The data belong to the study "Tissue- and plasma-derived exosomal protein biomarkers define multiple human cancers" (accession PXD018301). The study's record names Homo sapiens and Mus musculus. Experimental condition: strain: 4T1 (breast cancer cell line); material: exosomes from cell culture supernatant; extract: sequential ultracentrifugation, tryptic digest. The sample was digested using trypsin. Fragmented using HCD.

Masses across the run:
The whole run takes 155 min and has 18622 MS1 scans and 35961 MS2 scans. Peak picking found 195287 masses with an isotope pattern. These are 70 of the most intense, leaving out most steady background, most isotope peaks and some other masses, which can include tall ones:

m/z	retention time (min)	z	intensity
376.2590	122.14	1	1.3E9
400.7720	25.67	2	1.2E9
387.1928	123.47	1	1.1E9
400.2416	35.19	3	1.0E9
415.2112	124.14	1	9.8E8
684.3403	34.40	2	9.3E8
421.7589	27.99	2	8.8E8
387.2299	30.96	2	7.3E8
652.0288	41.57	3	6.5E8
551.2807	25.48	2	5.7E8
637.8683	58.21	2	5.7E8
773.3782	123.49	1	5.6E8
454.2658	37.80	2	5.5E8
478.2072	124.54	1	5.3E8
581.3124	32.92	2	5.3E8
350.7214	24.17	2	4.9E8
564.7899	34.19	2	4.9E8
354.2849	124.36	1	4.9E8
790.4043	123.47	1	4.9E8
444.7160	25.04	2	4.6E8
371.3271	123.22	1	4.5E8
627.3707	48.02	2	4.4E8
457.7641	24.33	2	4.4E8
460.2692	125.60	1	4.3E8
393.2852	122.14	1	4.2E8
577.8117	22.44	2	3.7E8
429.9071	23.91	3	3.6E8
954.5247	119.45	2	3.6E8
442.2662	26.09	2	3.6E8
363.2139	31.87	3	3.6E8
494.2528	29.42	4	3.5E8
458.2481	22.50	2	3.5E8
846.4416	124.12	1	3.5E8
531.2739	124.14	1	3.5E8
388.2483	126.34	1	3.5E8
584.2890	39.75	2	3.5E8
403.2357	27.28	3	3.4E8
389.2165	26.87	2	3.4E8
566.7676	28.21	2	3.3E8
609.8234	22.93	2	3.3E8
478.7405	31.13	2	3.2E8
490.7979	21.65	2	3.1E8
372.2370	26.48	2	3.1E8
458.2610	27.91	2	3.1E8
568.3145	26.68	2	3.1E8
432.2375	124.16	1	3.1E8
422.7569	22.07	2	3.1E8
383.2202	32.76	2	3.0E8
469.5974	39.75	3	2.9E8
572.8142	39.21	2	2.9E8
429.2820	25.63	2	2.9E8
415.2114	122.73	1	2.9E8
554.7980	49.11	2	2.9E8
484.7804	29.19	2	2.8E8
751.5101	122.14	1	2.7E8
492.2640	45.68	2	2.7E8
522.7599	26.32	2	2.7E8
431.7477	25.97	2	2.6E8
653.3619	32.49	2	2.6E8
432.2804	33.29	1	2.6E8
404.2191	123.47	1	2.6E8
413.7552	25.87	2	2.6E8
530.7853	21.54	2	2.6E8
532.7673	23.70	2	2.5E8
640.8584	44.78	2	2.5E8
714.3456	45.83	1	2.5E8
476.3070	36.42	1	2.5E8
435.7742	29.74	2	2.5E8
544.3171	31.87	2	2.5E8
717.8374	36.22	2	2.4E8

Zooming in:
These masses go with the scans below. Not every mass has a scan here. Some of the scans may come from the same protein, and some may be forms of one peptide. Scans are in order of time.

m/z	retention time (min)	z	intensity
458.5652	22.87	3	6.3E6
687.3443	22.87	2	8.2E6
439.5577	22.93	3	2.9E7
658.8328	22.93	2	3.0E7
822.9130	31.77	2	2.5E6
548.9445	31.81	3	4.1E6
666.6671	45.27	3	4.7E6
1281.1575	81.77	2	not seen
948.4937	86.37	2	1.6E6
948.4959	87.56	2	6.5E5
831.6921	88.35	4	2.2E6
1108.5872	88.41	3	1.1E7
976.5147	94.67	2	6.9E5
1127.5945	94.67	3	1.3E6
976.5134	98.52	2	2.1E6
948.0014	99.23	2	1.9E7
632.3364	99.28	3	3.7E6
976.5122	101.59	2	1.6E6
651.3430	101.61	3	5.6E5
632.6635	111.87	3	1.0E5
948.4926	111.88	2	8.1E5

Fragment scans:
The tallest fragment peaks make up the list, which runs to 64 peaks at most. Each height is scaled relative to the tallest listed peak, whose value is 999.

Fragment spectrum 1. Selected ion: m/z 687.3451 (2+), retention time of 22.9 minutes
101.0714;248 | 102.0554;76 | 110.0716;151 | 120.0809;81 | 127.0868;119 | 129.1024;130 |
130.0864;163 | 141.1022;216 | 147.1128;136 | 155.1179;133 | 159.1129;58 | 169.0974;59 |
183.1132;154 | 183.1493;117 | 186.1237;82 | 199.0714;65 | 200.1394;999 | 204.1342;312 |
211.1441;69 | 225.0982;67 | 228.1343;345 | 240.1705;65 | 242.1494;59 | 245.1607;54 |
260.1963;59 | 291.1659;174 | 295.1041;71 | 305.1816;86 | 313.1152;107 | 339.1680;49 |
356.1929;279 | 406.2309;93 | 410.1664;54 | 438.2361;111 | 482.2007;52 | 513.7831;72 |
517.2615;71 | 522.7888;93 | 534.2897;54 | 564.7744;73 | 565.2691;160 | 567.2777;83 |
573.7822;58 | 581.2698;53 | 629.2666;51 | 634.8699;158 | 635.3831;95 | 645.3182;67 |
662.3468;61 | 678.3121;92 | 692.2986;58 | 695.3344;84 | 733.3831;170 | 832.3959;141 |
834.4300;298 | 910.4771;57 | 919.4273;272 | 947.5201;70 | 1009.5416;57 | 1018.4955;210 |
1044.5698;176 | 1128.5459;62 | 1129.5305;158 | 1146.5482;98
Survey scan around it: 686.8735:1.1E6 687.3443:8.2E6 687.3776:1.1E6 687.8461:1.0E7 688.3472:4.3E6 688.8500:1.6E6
Interpreted peaks: 147.1128 [y1 +K], 567.2777 [y4 +E(cam)FS], 695.3344 [y5 +Q], 832.3959 [y6 +H], 919.4273 [y7 +S], 1018.4955 [y8 +V], 1146.5482 [y9 +Q], 573.7822 [y9 2+], 228.1343 [b2 +NI], 356.1929 [b3 +Q], 129.1024 [y1-H2O], 130.0864 [y1-NH3], 678.3121 [y5-NH3], 1128.5459 [y9-H2O], 1129.5305 [y9-NH3], 564.7744 [y9-H2O 2+], 565.2691 [y9-NH3 2+], 339.1680 [b3-NH3], 438.2361 [b4-NH3], 200.1394 [a2], 225.0982 [int SH], 242.1494 [int IQ], 101.0714 [imm Q], 110.0716 [imm H], 120.0809 [imm F]
Proposed peptides:
1. NIQVSHQE(cam)FSK 0.20
2. NIQVSHQEFSK(cam) 0.15
Protein: Programmed cell death 6-interacting protein (Pdcd6ip, Q9WU78), if the peptide is right

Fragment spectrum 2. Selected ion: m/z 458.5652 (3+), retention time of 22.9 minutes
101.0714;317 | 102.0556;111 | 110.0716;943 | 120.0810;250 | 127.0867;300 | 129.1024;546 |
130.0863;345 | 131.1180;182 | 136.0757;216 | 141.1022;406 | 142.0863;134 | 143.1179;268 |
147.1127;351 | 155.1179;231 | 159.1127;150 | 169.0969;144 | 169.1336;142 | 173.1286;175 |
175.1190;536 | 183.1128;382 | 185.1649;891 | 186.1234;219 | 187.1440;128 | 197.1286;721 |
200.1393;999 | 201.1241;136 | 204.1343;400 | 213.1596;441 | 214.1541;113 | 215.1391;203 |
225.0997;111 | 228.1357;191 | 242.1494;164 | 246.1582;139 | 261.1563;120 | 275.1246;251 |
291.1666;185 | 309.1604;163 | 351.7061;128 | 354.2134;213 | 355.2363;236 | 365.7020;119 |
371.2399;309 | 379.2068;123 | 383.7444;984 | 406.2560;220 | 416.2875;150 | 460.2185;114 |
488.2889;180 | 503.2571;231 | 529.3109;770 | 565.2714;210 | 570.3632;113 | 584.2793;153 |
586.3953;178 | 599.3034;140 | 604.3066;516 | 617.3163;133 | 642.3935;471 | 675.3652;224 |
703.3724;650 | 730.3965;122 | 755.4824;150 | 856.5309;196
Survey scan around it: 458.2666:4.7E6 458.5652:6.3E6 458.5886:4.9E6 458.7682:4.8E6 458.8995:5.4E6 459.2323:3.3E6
Interpreted peaks: 147.1127 [y1 +K], 460.2185 [y7 2+], 228.1357 [b2 +NI], 129.1024 [y1-H2O], 130.0863 [y1-NH3], 565.2714 [y9-NH3 2+], 200.1393 [a2], 101.0714 [imm Q], 102.0556 [imm E], 110.0716 [imm H], 120.0810 [imm F]
Proposed peptides:
1. NIQVSH(cam)QEFSK 0.25
2. NIQVSHQE(cam)FSK 0.10
Protein: Programmed cell death 6-interacting protein (Pdcd6ip, Q9WU78), if the peptide is right

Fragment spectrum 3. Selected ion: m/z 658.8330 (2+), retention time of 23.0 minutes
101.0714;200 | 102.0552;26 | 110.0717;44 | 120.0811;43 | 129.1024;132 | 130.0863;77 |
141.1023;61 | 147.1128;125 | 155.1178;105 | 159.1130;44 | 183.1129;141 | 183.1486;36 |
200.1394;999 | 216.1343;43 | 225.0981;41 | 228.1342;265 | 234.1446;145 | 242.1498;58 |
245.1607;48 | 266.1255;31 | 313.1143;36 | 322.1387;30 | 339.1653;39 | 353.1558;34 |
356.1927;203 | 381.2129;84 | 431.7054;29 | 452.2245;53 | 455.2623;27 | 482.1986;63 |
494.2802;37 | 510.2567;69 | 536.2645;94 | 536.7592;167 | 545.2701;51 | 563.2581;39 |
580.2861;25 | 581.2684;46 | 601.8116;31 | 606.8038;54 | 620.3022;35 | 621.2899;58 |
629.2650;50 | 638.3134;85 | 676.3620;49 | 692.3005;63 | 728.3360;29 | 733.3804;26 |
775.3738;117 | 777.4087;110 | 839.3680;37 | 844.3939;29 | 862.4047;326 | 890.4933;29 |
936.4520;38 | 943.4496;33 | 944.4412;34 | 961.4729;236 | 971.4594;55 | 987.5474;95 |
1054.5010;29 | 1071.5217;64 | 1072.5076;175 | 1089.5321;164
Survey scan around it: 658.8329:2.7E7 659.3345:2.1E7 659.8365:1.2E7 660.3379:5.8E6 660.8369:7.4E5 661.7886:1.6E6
Interpreted peaks: 147.1128 [y1 +K], 234.1446 [y2 +S], 381.2129 [y3 +F], 510.2567 [y4 +E], 638.3134 [y5 +Q], 775.3738 [y6 +H], 862.4047 [y7 +S], 431.7054 [y7 2+], 961.4729 [y8 +V], 1089.5321 [y9 +Q], 545.2701 [y9 2+], 601.8116 [y10 2+ +I], 228.1342 [b2 +NI], 356.1927 [b3 +Q], 455.2623 [b4 +V], 936.4520 [b8], 129.1024 [y1-H2O], 130.0863 [y1-NH3], 216.1343 [y2-H2O], 620.3022 [y5-H2O], 621.2899 [y5-NH3], 844.3939 [y7-H2O], 944.4412 [y8-NH3], 1071.5217 [y9-H2O], 1072.5076 [y9-NH3], 536.2645 [y9-H2O 2+], 536.7592 [y9-NH3 2+], 339.1653 [b3-NH3], 200.1394 [a2], 225.0981 [int SH], 242.1498 [int IQ], 266.1255 [int HQ], 353.1558 [int SHQ], 452.2245 [int QVSH], 482.1986 [int SHQE], 101.0714 [imm Q], 102.0552 [imm E], 110.0717 [imm H], 120.0811 [imm F]
Proposed peptides:
1. NIQVSHQEFSK 0.99
Protein: Programmed cell death 6-interacting protein (Pdcd6ip, Q9WU78)

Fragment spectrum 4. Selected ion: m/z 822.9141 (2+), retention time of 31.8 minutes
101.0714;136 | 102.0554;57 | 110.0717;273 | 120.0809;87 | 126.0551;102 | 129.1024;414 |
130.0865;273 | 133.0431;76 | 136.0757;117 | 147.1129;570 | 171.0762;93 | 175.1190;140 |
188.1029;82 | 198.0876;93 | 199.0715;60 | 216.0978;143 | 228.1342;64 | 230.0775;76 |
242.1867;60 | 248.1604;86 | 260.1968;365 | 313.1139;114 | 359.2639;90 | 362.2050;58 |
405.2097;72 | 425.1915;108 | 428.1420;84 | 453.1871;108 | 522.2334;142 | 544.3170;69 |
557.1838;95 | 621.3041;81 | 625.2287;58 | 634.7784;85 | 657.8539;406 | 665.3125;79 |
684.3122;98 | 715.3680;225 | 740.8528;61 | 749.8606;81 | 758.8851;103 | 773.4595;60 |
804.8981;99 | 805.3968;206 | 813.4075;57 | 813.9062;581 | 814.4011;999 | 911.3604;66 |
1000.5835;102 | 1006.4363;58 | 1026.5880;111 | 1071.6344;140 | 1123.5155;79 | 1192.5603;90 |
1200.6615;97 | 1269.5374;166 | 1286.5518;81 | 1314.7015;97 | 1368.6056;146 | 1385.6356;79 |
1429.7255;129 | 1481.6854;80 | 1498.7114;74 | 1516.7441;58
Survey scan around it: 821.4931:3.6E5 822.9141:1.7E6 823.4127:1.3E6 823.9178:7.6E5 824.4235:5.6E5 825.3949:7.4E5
Interpreted peaks: 147.1129 [y1 +K], 260.1968 [y2 +L], 359.2639 [y3 +V], 773.4595 [y6 +REE], 1000.5835 [y8 +NL], 1200.6615 [y10 +EA], 1314.7015 [y11 +N], 657.8539 [y11 2+], 1429.7255 [y12 +N(deam)], 715.3680 [y12 2+], 1516.7441 [y13 +S], 758.8851 [y13 2+], 216.0978 [b2 +QS], 1286.5518 [b11], 1385.6356 [b12 +V], 1498.7114 [b13 +L], 749.8606 [b13 2+], 129.1024 [y1-H2O], 130.0865 [y1-NH3], 242.1867 [y2-H2O], 198.0876 [b2-H2O], 199.0715 [b2-NH3], 313.1139 [b3-H2O], 428.1420 [b4-NH3], 557.1838 [b5-NH3], 1269.5374 [b11-NH3], 634.7784 [b11-H2O 2+], 1368.6056 [b12-NH3], 684.3122 [b12-H2O 2+], 1481.6854 [b13-NH3], 740.8528 [b13-H2O 2+], 101.0714 [a1], 188.1029 [a2], 813.9062 [p-H2O 2+], 814.4011 [p-NH3 2+], 228.1342 [int NL], 230.0775 [int N(deam)N], 102.0554 [imm E]
Proposed peptides:
1. QSN(deam)NEANLREEVLK 0.99
Protein: Programmed cell death 6-interacting protein (Pdcd6ip, Q9WU78)

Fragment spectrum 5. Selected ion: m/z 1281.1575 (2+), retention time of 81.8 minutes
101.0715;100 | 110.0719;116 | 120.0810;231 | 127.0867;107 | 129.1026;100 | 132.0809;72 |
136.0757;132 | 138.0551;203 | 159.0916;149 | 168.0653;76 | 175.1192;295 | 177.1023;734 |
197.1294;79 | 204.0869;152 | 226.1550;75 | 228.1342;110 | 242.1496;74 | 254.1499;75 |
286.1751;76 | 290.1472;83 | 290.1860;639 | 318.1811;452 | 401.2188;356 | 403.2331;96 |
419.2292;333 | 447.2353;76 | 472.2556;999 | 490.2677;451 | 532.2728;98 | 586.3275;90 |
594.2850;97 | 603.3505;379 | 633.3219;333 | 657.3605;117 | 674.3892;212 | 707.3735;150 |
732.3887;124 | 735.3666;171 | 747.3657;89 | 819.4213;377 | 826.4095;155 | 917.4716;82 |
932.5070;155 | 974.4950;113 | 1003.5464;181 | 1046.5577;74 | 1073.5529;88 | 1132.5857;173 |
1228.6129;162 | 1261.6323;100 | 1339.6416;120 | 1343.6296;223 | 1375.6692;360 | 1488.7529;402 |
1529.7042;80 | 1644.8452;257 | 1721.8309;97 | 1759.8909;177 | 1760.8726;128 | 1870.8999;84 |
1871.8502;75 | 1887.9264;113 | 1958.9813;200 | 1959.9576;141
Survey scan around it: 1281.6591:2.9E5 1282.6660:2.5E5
Interpreted peaks: 175.1192 [y1 +R], 290.1472 [y2 +D], 403.2331 [y3 +L], 532.2728 [y4 +E], 633.3219 [y5 +T], 732.3887 [y6 +V], 819.4213 [y7 +S], 932.5070 [y8 +L], 1003.5464 [y9 +A], 1132.5857 [y10 +E], 1261.6323 [y11 +E], 1375.6692 [y12 +N], 1488.7529 [y13 +I], 1644.8452 [y15 +GV], 1887.9264 [y17 +QD], 1958.9813 [y18 +A], 318.1811 [b2 +(cam)-FL], 419.2292 [b3 +T], 490.2677 [b4 +A], 603.3505 [b5 +L], 674.3892 [b6 +A], 917.4716 [b8 +QD], 974.4950 [b9 +G], 1073.5529 [b10 +V], 1870.8999 [y17-NH3], 401.2188 [b3-H2O], 472.2556 [b4-H2O], 177.1023 [a1], 290.1860 [a2], 228.1342 [int IN], 286.1751 [int LTA], 101.0715 [imm Q], 120.0810 [imm F]
Proposed peptides:
1. (cam)-FLTALAQDGVINEEALSVTELDR 0.75
Protein: Programmed cell death 6-interacting protein (Pdcd6ip, Q9WU78), if the peptide is right

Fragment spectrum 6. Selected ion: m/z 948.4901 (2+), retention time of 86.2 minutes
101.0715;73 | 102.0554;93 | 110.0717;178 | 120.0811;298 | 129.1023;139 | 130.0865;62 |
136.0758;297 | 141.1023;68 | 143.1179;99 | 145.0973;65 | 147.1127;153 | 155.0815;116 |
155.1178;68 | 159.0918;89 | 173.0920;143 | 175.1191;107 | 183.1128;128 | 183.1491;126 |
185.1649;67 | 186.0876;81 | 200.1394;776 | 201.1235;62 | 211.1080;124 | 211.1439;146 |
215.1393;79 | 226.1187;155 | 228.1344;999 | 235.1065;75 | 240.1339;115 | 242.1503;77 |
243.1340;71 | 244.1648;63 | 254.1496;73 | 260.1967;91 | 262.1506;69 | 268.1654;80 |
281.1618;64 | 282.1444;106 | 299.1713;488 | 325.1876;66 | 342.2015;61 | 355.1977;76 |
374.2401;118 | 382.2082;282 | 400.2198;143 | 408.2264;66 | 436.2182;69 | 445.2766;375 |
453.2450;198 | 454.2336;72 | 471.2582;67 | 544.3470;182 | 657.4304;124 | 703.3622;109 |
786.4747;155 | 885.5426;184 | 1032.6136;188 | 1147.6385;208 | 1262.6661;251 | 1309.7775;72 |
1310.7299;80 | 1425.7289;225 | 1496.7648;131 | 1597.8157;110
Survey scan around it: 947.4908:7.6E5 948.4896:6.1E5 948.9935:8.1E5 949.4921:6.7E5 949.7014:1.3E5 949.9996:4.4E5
Interpreted peaks: 147.1127 [y1 +K], 260.1967 [y2 +L], 374.2401 [y3 +N], 445.2766 [y4 +A], 544.3470 [y5 +V], 657.4304 [y6 +L], 786.4747 [y7 +E], 885.5426 [y8 +V], 1032.6136 [y9 +F], 1147.6385 [y10 +N(deam)], 1262.6661 [y11 +D], 1425.7289 [y12 +Y], 1496.7648 [y13 +A], 1597.8157 [y14 +T], 228.1344 [b2 +NL], 299.1713 [b3 +A], 400.2198 [b4 +T], 471.2582 [b5 +A], 129.1023 [y1-H2O], 130.0865 [y1-NH3], 211.1080 [b2-NH3], 281.1618 [b3-H2O], 282.1444 [b3-NH3], 382.2082 [b4-H2O], 453.2450 [b5-H2O], 454.2336 [b5-NH3], 200.1394 [a2], 145.0973 [int AT-CO], 155.0815 [int AT-H2O], 173.0920 [int AT], 186.0876 [int AN], 215.1393 [int EL-CO], 235.1065 [int AY], 243.1340 [int EL], 342.2015 [int VEL], 102.0554 [imm E], 120.0811 [imm F], 136.0758 [imm Y]
Proposed peptides:
1. NLATAYDN(deam)FVELVANLK 0.99
Protein: Programmed cell death 6-interacting protein (Pdcd6ip, Q9WU78)

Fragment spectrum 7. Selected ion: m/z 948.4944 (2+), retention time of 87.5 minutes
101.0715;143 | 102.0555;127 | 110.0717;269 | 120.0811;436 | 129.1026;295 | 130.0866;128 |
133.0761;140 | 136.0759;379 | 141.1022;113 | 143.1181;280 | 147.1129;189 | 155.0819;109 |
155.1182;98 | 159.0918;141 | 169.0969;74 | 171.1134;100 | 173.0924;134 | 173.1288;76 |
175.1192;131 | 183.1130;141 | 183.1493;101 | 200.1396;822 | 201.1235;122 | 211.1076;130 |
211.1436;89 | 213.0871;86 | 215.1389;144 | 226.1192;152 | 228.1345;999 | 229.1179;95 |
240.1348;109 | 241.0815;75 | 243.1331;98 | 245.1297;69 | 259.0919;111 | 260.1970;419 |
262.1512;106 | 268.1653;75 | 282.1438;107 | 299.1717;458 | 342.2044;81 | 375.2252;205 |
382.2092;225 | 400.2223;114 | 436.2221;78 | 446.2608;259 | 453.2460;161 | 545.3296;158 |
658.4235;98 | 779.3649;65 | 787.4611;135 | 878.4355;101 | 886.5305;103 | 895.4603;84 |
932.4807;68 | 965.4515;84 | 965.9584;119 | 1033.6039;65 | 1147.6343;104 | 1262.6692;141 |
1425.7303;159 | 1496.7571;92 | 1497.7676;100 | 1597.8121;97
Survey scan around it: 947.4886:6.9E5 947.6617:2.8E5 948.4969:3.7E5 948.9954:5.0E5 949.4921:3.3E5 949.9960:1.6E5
Same precursor as scan 6. A modification may sit on another residue here, which would move the fragments between the two sites. The peaks in common include that scan's b4, y1, y2, y10, y11, y12, y13 and y14.
Interpreted peaks: 147.1129 [y1 +K], 260.1970 [y2 +L], 375.2252 [y3 +N(deam)], 446.2608 [y4 +A], 545.3296 [y5 +V], 658.4235 [y6 +L], 787.4611 [y7 +E], 886.5305 [y8 +V], 1033.6039 [y9 +F], 1147.6343 [y10 +N], 1262.6692 [y11 +D], 1425.7303 [y12 +Y], 1496.7571 [y13 +A], 1597.8121 [y14 +T], 228.1345 [b2 +NL], 299.1717 [b3 +A], 400.2223 [b4 +T], 129.1026 [y1-H2O], 130.0866 [y1-NH3], 211.1076 [b2-NH3], 282.1438 [b3-NH3], 382.2092 [b4-H2O], 453.2460 [b5-H2O], 200.1396 [a2], 143.1181 [int VA-CO], 155.0819 [int AT-H2O], 171.1134 [int VA], 173.0924 [int AT], 201.1235 [int VE-CO], 215.1389 [int EL-CO], 229.1179 [int VE], 243.1331 [int EL], 342.2044 [int VEL], 102.0555 [imm E], 120.0811 [imm F], 136.0759 [imm Y], 1497.7676 [y13 iso1]
Proposed peptides:
1. NLATAYDNFVELVAN(deam)LK 0.99
Protein: Programmed cell death 6-interacting protein (Pdcd6ip, Q9WU78)

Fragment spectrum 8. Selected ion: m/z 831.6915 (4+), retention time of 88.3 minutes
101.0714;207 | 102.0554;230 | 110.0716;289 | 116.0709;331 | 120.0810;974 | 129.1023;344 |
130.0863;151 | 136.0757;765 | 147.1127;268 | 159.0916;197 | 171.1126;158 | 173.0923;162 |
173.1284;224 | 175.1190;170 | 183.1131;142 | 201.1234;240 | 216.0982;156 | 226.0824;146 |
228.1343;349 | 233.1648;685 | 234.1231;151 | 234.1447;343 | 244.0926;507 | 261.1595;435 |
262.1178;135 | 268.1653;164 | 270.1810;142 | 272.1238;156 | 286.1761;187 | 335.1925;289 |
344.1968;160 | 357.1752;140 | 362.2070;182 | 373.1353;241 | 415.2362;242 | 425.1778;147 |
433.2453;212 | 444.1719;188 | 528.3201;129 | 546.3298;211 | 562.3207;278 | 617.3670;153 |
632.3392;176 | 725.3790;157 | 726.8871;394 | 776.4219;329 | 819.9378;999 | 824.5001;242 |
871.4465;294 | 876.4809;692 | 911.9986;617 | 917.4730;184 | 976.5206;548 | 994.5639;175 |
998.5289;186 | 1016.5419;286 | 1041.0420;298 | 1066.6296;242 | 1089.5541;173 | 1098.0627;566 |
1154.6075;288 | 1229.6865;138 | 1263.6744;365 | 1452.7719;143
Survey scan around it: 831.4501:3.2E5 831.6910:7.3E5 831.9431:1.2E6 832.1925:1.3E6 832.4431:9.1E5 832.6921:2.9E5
Interpreted peaks: 147.1127 [y1 +K], 234.1447 [y2 +S], 335.1925 [y3 +T], 562.3207 [y6 +GGL], 725.3790 [y7 +Y], 994.5639 [y9 +RI], 1452.7719 [y13], 726.8871 [y13 2+], 776.4219 [y14 2+ +V], 819.9378 [y15 2+ +S], 876.4809 [y16 2+ +L], 911.9986 [y17 2+ +A], 976.5206 [y18 2+ +E], 1041.0420 [y19 2+ +E], 1098.0627 [y20 2+ +N], 1154.6075 [y21 2+ +I], 261.1595 [b2 +FL], 362.2070 [b3 +T], 433.2453 [b4 +A], 546.3298 [b5 +L], 617.3670 [b6 +A], 917.4730 [b9 +QDG], 1016.5419 [b10 +V], 129.1023 [y1-H2O], 130.0863 [y1-NH3], 1089.5541 [y20-NH3 2+], 344.1968 [b3-H2O], 415.2362 [b4-H2O], 528.3201 [b5-H2O], 998.5289 [b10-H2O], 233.1648 [a2], 171.1126 [int GL], 173.0923 [int TA], 173.1284 [int LS-CO], 183.1131 [int LS-H2O], 201.1234 [int LS], 216.0982 [int QD-CO], 228.1343 [int IN], 244.0926 [int QD], 268.1653 [int LTA-H2O], 270.1810 [int GVI], 272.1238 [int DGV], 286.1761 [int LTA], 357.1752 [int INE], 373.1353 [int NEE], 444.1719 [int NEEA], 101.0714 [imm Q], 102.0554 [imm E], 120.0810 [imm F], 136.0757 [imm Y]
Proposed peptides:
1. FLTALAQDGVINEEALSVTELDRIYGGLTSK 0.99
Protein: Programmed cell death 6-interacting protein (Pdcd6ip, Q9WU78)
Probable second peptide in the scan: VRVPTTGIIEYPFDLENIIFR [z=3] - 175.1190 [y1], 824.5001 [b8], 1066.6296 [b10], 1229.6865 [b11], 1263.6744 [y10]

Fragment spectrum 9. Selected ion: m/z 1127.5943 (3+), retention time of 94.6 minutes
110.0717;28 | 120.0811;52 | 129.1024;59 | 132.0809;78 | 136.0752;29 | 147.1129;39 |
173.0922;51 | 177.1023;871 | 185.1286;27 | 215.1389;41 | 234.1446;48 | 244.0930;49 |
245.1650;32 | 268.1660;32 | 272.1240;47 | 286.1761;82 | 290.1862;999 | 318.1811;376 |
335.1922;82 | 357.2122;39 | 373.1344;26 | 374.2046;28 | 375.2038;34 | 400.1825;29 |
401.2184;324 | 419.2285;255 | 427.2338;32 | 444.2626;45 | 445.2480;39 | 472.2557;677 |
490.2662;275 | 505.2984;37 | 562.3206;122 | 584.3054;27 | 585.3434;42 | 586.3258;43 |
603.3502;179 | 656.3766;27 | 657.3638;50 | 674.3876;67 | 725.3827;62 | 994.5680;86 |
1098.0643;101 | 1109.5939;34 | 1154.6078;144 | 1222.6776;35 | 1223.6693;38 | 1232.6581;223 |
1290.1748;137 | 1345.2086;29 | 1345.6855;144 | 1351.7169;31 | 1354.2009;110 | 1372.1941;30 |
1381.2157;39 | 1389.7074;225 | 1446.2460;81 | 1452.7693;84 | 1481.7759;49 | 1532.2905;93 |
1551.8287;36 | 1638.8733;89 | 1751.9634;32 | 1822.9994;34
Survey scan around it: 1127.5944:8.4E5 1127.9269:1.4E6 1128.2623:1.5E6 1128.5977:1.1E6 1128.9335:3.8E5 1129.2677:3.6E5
Compared with scan 8, this peptide measures about 57.02 Da heavier. The peaks in common include that scan's y2, y3, y6, y7, y9, y13, y20 2+ and y21 2+. Moved by the same mass: that scan's b2 to 318.1811, b3 to 419.2285, b4 to 490.2662, b5 to 603.3502, b6 to 674.3876.
Interpreted peaks: 147.1129 [y1 +K], 234.1446 [y2 +S], 335.1922 [y3 +T], 505.2984 [y5 +GL], 562.3206 [y6 +G], 725.3827 [y7 +Y], 994.5680 [y9 +RI], 1109.5939 [y10 +D], 1222.6776 [y11 +L], 1351.7169 [y12 +E], 1452.7693 [y13 +T], 1551.8287 [y14 +V], 1638.8733 [y15 +S], 1751.9634 [y16 +L], 1822.9994 [y17 +A], 1098.0643 [y20 2+ +NEE], 1154.6078 [y21 2+ +I], 1232.6581 [y23 2+ +GV], 1290.1748 [y24 2+ +D], 1354.2009 [y25 2+ +Q], 1389.7074 [y26 2+ +A], 1446.2460 [y27 2+ +L], 1481.7759 [y28 2+ +A], 1532.2905 [y29 2+ +T], 318.1811 [b2 +(cam)-FL], 419.2285 [b3 +T], 490.2662 [b4 +A], 603.3502 [b5 +L], 674.3876 [b6 +A], 129.1024 [y1-H2O], 1345.6855 [y25-NH3 2+], 401.2184 [b3-H2O], 472.2557 [b4-H2O], 585.3434 [b5-H2O], 656.3766 [b6-H2O], 177.1023 [a1], 290.1862 [a2], 173.0922 [int TA], 185.1286 [int AL], 215.1389 [int LT], 244.0930 [int QD], 268.1660 [int LTA-H2O], 272.1240 [int DGV], 286.1761 [int LTA], 357.2122 [int TALA], 373.1344 [int NEE], 400.1825 [int QDGV], 120.0811 [imm F], 136.0752 [imm Y]
Proposed peptides:
1. (cam)-FLTALAQDGVINEEALSVTELDRIYGGLTSK 0.55
Protein: Programmed cell death 6-interacting protein (Pdcd6ip, Q9WU78), if the peptide is right

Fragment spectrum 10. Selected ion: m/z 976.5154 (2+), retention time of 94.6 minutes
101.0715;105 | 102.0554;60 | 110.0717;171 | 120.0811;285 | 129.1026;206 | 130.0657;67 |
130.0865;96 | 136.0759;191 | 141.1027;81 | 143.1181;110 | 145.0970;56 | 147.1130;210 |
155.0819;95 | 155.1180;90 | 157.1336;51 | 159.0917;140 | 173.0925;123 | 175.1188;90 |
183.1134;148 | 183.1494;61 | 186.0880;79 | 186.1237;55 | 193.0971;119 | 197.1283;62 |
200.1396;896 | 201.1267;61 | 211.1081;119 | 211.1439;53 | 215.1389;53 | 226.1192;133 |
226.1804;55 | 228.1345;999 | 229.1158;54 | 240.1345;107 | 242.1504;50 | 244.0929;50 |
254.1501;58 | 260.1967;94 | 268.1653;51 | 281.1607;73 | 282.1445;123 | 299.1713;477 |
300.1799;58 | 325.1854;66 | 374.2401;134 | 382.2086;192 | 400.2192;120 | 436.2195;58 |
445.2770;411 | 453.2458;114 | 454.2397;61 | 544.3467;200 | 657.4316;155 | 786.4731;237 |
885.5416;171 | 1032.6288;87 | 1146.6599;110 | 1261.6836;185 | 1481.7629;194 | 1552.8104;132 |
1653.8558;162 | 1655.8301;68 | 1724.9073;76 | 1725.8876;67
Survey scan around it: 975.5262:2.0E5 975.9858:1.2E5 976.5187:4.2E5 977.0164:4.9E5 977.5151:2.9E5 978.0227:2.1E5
Interpreted peaks: 147.1130 [y1 +K], 260.1967 [y2 +L], 374.2401 [y3 +N], 445.2770 [y4 +A], 544.3467 [y5 +V], 657.4316 [y6 +L], 786.4731 [y7 +E], 885.5416 [y8 +V], 1146.6599 [y10 +NF], 1481.7629 [y12 +YD(cam)], 1552.8104 [y13 +A], 1653.8558 [y14 +T], 228.1345 [b2 +NL], 299.1713 [b3 +A], 400.2192 [b4 +T], 129.1026 [y1-H2O], 130.0865 [y1-NH3], 211.1081 [b2-NH3], 281.1607 [b3-H2O], 282.1445 [b3-NH3], 382.2086 [b4-H2O], 453.2458 [b5-H2O], 200.1396 [a2], 145.0970 [int AT-CO], 155.0819 [int AT-H2O], 173.0925 [int AT], 186.0880 [int AN], 102.0554 [imm E], 120.0811 [imm F], 136.0759 [imm Y]
Proposed peptides:
1. NLATAYD(cam)NFVELVANLK 0.35
Protein: Programmed cell death 6-interacting protein (Pdcd6ip, Q9WU78), if the peptide is right

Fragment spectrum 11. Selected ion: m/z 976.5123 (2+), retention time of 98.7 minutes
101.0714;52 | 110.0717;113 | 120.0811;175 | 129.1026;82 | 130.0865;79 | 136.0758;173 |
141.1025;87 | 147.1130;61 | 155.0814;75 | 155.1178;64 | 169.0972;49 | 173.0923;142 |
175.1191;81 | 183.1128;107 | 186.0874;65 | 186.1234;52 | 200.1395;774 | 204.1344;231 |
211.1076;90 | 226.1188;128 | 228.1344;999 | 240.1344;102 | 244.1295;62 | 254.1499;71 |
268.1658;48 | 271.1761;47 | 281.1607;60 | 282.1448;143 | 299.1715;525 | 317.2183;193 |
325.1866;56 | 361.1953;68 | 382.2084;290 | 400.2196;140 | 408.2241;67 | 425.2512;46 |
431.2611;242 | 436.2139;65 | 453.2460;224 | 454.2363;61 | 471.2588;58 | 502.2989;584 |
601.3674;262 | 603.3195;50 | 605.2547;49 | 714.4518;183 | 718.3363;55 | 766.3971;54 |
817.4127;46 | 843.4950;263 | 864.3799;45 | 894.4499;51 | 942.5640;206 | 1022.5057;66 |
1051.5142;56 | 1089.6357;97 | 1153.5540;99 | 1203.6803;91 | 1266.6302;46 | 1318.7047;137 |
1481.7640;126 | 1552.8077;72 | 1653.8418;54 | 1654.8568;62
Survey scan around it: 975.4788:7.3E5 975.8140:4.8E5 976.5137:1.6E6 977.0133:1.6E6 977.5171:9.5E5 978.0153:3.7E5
Interpreted peaks: -
Proposed peptides: not identified

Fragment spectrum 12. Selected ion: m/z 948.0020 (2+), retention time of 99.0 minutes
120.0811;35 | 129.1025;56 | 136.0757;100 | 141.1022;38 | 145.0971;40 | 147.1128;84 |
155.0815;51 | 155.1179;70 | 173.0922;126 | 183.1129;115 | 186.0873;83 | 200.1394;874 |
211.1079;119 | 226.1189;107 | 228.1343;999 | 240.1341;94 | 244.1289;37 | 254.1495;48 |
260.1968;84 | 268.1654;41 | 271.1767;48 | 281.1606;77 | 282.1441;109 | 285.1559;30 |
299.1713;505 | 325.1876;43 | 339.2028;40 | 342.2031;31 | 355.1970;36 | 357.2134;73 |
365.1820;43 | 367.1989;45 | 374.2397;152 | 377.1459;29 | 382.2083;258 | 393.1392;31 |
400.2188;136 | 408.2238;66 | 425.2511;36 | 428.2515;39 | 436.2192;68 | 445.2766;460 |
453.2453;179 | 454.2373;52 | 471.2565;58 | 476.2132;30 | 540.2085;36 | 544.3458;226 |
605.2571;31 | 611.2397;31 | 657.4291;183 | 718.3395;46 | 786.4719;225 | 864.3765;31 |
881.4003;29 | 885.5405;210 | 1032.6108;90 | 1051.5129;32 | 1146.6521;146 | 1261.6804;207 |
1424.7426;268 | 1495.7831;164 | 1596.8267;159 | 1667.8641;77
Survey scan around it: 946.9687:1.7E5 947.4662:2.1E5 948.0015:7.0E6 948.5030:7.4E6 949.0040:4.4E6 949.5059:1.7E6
Against scan 6, the neutral mass is about 0.98 Da lighter. Recurring here: scan 6's y2, y3, y4, y5, y6, y7, y8 and y9. Shifted by that mass: scan 6's y10 to 1146.6521, y11 to 1261.6804, y12 to 1424.7426, y13 to 1495.7831, y14 to 1596.8267.
Interpreted peaks: 147.1128 [y1 +K], 260.1968 [y2 +L], 374.2397 [y3 +N], 445.2766 [y4 +A], 544.3458 [y5 +V], 657.4291 [y6 +L], 786.4719 [y7 +E], 885.5405 [y8 +V], 1032.6108 [y9 +F], 1146.6521 [y10 +N], 1261.6804 [y11 +D], 1424.7426 [y12 +Y], 1495.7831 [y13 +A], 1596.8267 [y14 +T], 1667.8641 [y15 +A], 228.1343 [b2 +NL], 299.1713 [b3 +A], 400.2188 [b4 +T], 471.2565 [b5 +A], 129.1025 [y1-H2O], 357.2134 [y3-NH3], 428.2515 [y4-NH3], 211.1079 [b2-NH3], 281.1606 [b3-H2O], 282.1441 [b3-NH3], 382.2083 [b4-H2O], 453.2453 [b5-H2O], 200.1394 [a2], 271.1767 [a3], 145.0971 [int AT-CO], 155.0815 [int AT-H2O], 173.0922 [int AT], 186.0873 [int AN], 226.1189 [int ATA-H2O], 244.1289 [int ATA], 285.1559 [int VAN], 342.2031 [int VEL], 377.1459 [int DNF], 393.1392 [int YDN], 476.2132 [int DNFV], 540.2085 [int YDNF], 120.0811 [imm F], 136.0757 [imm Y]
Proposed peptides:
1. NLATAYDNFVELVANLK 0.99
Protein: Programmed cell death 6-interacting protein (Pdcd6ip, Q9WU78)

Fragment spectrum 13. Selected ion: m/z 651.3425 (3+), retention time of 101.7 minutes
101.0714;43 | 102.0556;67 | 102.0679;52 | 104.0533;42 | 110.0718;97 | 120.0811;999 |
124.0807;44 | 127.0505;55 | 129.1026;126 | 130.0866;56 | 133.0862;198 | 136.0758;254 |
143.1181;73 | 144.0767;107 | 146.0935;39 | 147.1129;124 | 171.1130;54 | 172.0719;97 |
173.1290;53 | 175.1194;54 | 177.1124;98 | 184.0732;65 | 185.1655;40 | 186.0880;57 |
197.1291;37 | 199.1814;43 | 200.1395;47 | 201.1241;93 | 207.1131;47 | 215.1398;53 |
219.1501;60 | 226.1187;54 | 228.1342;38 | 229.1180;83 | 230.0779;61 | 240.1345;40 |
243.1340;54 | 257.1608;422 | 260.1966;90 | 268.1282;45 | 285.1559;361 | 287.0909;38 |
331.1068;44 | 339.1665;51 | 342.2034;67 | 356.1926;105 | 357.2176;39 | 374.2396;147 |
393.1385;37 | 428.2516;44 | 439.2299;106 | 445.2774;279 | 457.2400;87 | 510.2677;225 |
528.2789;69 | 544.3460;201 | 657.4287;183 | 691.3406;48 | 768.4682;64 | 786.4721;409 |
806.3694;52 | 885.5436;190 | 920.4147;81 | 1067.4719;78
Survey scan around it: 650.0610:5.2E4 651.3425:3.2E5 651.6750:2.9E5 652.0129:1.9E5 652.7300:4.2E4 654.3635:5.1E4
Compared with scan 12, this peptide measures about 57.02 Da heavier. The peaks in common include scan 12's y1, y2, y3, y4, y5, y6, y7 and y8. Shifted by that mass: scan 12's b2 to 285.1559, b3 to 356.1926, b4 to 457.2400, b5 to 528.2789.
Interpreted peaks: 147.1129 [y1 +K], 260.1966 [y2 +L], 374.2396 [y3 +N], 445.2774 [y4 +A], 544.3460 [y5 +V], 657.4287 [y6 +L], 786.4721 [y7 +E], 885.5436 [y8 +V], 172.0719 [b1 +(cam)-N], 285.1559 [b2 +L], 356.1926 [b3 +A], 457.2400 [b4 +T], 528.2789 [b5 +A], 691.3406 [b6 +Y], 806.3694 [b7 +D], 920.4147 [b8 +N], 1067.4719 [b9 +F], 129.1026 [y1-H2O], 130.0866 [y1-NH3], 357.2176 [y3-NH3], 428.2516 [y4-NH3], 768.4682 [y7-H2O], 268.1282 [b2-NH3], 339.1665 [b3-NH3], 439.2299 [b4-H2O], 510.2677 [b5-H2O], 144.0767 [a1], 257.1608 [a2], 143.1181 [int VA-CO], 171.1130 [int VA], 186.0880 [int AN], 200.1395 [int NL-CO], 201.1241 [int VE-CO], 215.1398 [int EL-CO], 228.1342 [int NL], 229.1180 [int VE], 230.0779 [int DN], 243.1340 [int EL], 342.2034 [int VEL], 393.1385 [int YDN], 102.0556 [imm E], 120.0811 [imm F], 136.0758 [imm Y]
Proposed peptides:
1. (cam)-NLATAYDNFVELVANLK 0.85
Protein: Programmed cell death 6-interacting protein (Pdcd6ip, Q9WU78)

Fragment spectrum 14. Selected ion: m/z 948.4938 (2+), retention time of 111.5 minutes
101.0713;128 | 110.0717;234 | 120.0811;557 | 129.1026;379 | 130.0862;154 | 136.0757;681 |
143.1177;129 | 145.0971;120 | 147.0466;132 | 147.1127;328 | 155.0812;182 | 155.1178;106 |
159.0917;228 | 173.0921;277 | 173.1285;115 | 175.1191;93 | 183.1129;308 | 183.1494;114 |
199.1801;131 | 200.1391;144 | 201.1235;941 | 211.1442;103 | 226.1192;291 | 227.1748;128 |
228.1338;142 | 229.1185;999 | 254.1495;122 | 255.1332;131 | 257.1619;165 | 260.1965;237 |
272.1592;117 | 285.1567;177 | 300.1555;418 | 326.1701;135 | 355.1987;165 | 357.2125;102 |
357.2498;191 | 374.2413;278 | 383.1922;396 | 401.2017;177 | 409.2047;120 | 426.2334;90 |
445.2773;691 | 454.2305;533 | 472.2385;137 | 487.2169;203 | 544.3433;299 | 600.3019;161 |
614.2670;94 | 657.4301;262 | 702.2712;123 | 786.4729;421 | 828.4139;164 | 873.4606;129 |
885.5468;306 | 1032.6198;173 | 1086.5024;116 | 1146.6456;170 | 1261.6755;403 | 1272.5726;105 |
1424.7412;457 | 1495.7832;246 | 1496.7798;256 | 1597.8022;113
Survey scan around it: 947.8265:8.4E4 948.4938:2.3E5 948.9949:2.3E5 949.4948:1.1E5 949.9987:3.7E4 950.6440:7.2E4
The same precursor as scan 6, but 25 min later. A modification may sit on another residue here, which would move the fragments between the two sites. Shared peaks include scan 6's y2, y3, y4, y5, y6, y7, y8 and y9.
Interpreted peaks: 147.1127 [y1 +K], 260.1965 [y2 +L], 374.2413 [y3 +N], 445.2773 [y4 +A], 544.3433 [y5 +V], 657.4301 [y6 +L], 786.4729 [y7 +E], 885.5468 [y8 +V], 1032.6198 [y9 +F], 1146.6456 [y10 +N], 1261.6755 [y11 +D], 1424.7412 [y12 +Y], 1495.7832 [y13 +A], 229.1185 [b2 +N(deam)L], 300.1555 [b3 +A], 401.2017 [b4 +T], 472.2385 [b5 +A], 129.1026 [y1-H2O], 130.0862 [y1-NH3], 357.2125 [y3-NH3], 383.1922 [b4-H2O], 454.2305 [b5-H2O], 201.1235 [a2], 272.1592 [a3], 145.0971 [int AT-CO], 155.0812 [int AT-H2O], 173.0921 [int AT], 200.1391 [int NL-CO], 228.1338 [int NL], 285.1567 [int VAN], 120.0811 [imm F], 136.0757 [imm Y], 1496.7798 [y13 iso1]
Proposed peptides:
1. N(deam)LATAYDNFVELVANLK 0.98
Protein: Programmed cell death 6-interacting protein (Pdcd6ip, Q9WU78)

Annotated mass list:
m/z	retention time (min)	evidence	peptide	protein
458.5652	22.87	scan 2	NIQVSH(cam)QEFSK (only a guess)	Pdcd6ip, if the peptide is right
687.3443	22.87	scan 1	NIQVSHQE(cam)FSK (only a guess)	Pdcd6ip, if the peptide is right
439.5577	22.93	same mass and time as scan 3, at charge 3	NIQVSHQEFSK	Pdcd6ip
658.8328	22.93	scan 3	NIQVSHQEFSK	Pdcd6ip
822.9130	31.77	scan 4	QSN(deam)NEANLREEVLK	Pdcd6ip
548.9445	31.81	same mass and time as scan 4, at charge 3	QSN(deam)NEANLREEVLK	Pdcd6ip
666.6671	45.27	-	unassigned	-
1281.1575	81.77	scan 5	(cam)-FLTALAQDGVINEEALSVTELDR (uncertain)	Pdcd6ip, if the peptide is right
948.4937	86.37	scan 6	NLATAYDN(deam)FVELVANLK	Pdcd6ip
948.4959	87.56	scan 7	NLATAYDNFVELVAN(deam)LK	Pdcd6ip
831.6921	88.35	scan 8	FLTALAQDGVINEEALSVTELDRIYGGLTSK	Pdcd6ip
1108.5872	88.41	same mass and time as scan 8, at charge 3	FLTALAQDGVINEEALSVTELDRIYGGLTSK	Pdcd6ip
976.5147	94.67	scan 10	NLATAYD(cam)NFVELVANLK (only a guess)	Pdcd6ip, if the peptide is right
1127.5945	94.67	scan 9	(cam)-FLTALAQDGVINEEALSVTELDRIYGGLTSK (uncertain)	Pdcd6ip, if the peptide is right
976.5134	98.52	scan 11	unassigned	-
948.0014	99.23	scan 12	NLATAYDNFVELVANLK	Pdcd6ip
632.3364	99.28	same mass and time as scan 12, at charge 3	NLATAYDNFVELVANLK	Pdcd6ip
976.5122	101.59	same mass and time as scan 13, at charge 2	(cam)-NLATAYDNFVELVANLK	Pdcd6ip
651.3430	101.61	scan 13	(cam)-NLATAYDNFVELVANLK	Pdcd6ip
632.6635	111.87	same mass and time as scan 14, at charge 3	N(deam)LATAYDNFVELVANLK	Pdcd6ip
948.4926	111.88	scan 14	N(deam)LATAYDNFVELVANLK	Pdcd6ip

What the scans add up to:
- Scans 3, 4, 6, 7, 8, 12, 13 and 14: 4 peptides of Programmed cell death 6-interacting protein (Pdcd6ip, Q9WU78). These scans cover residues 584-614, 628-638 and 641-671 of its 869 residues. Scans 1, 2, 5, 9 and 10 may belong here too.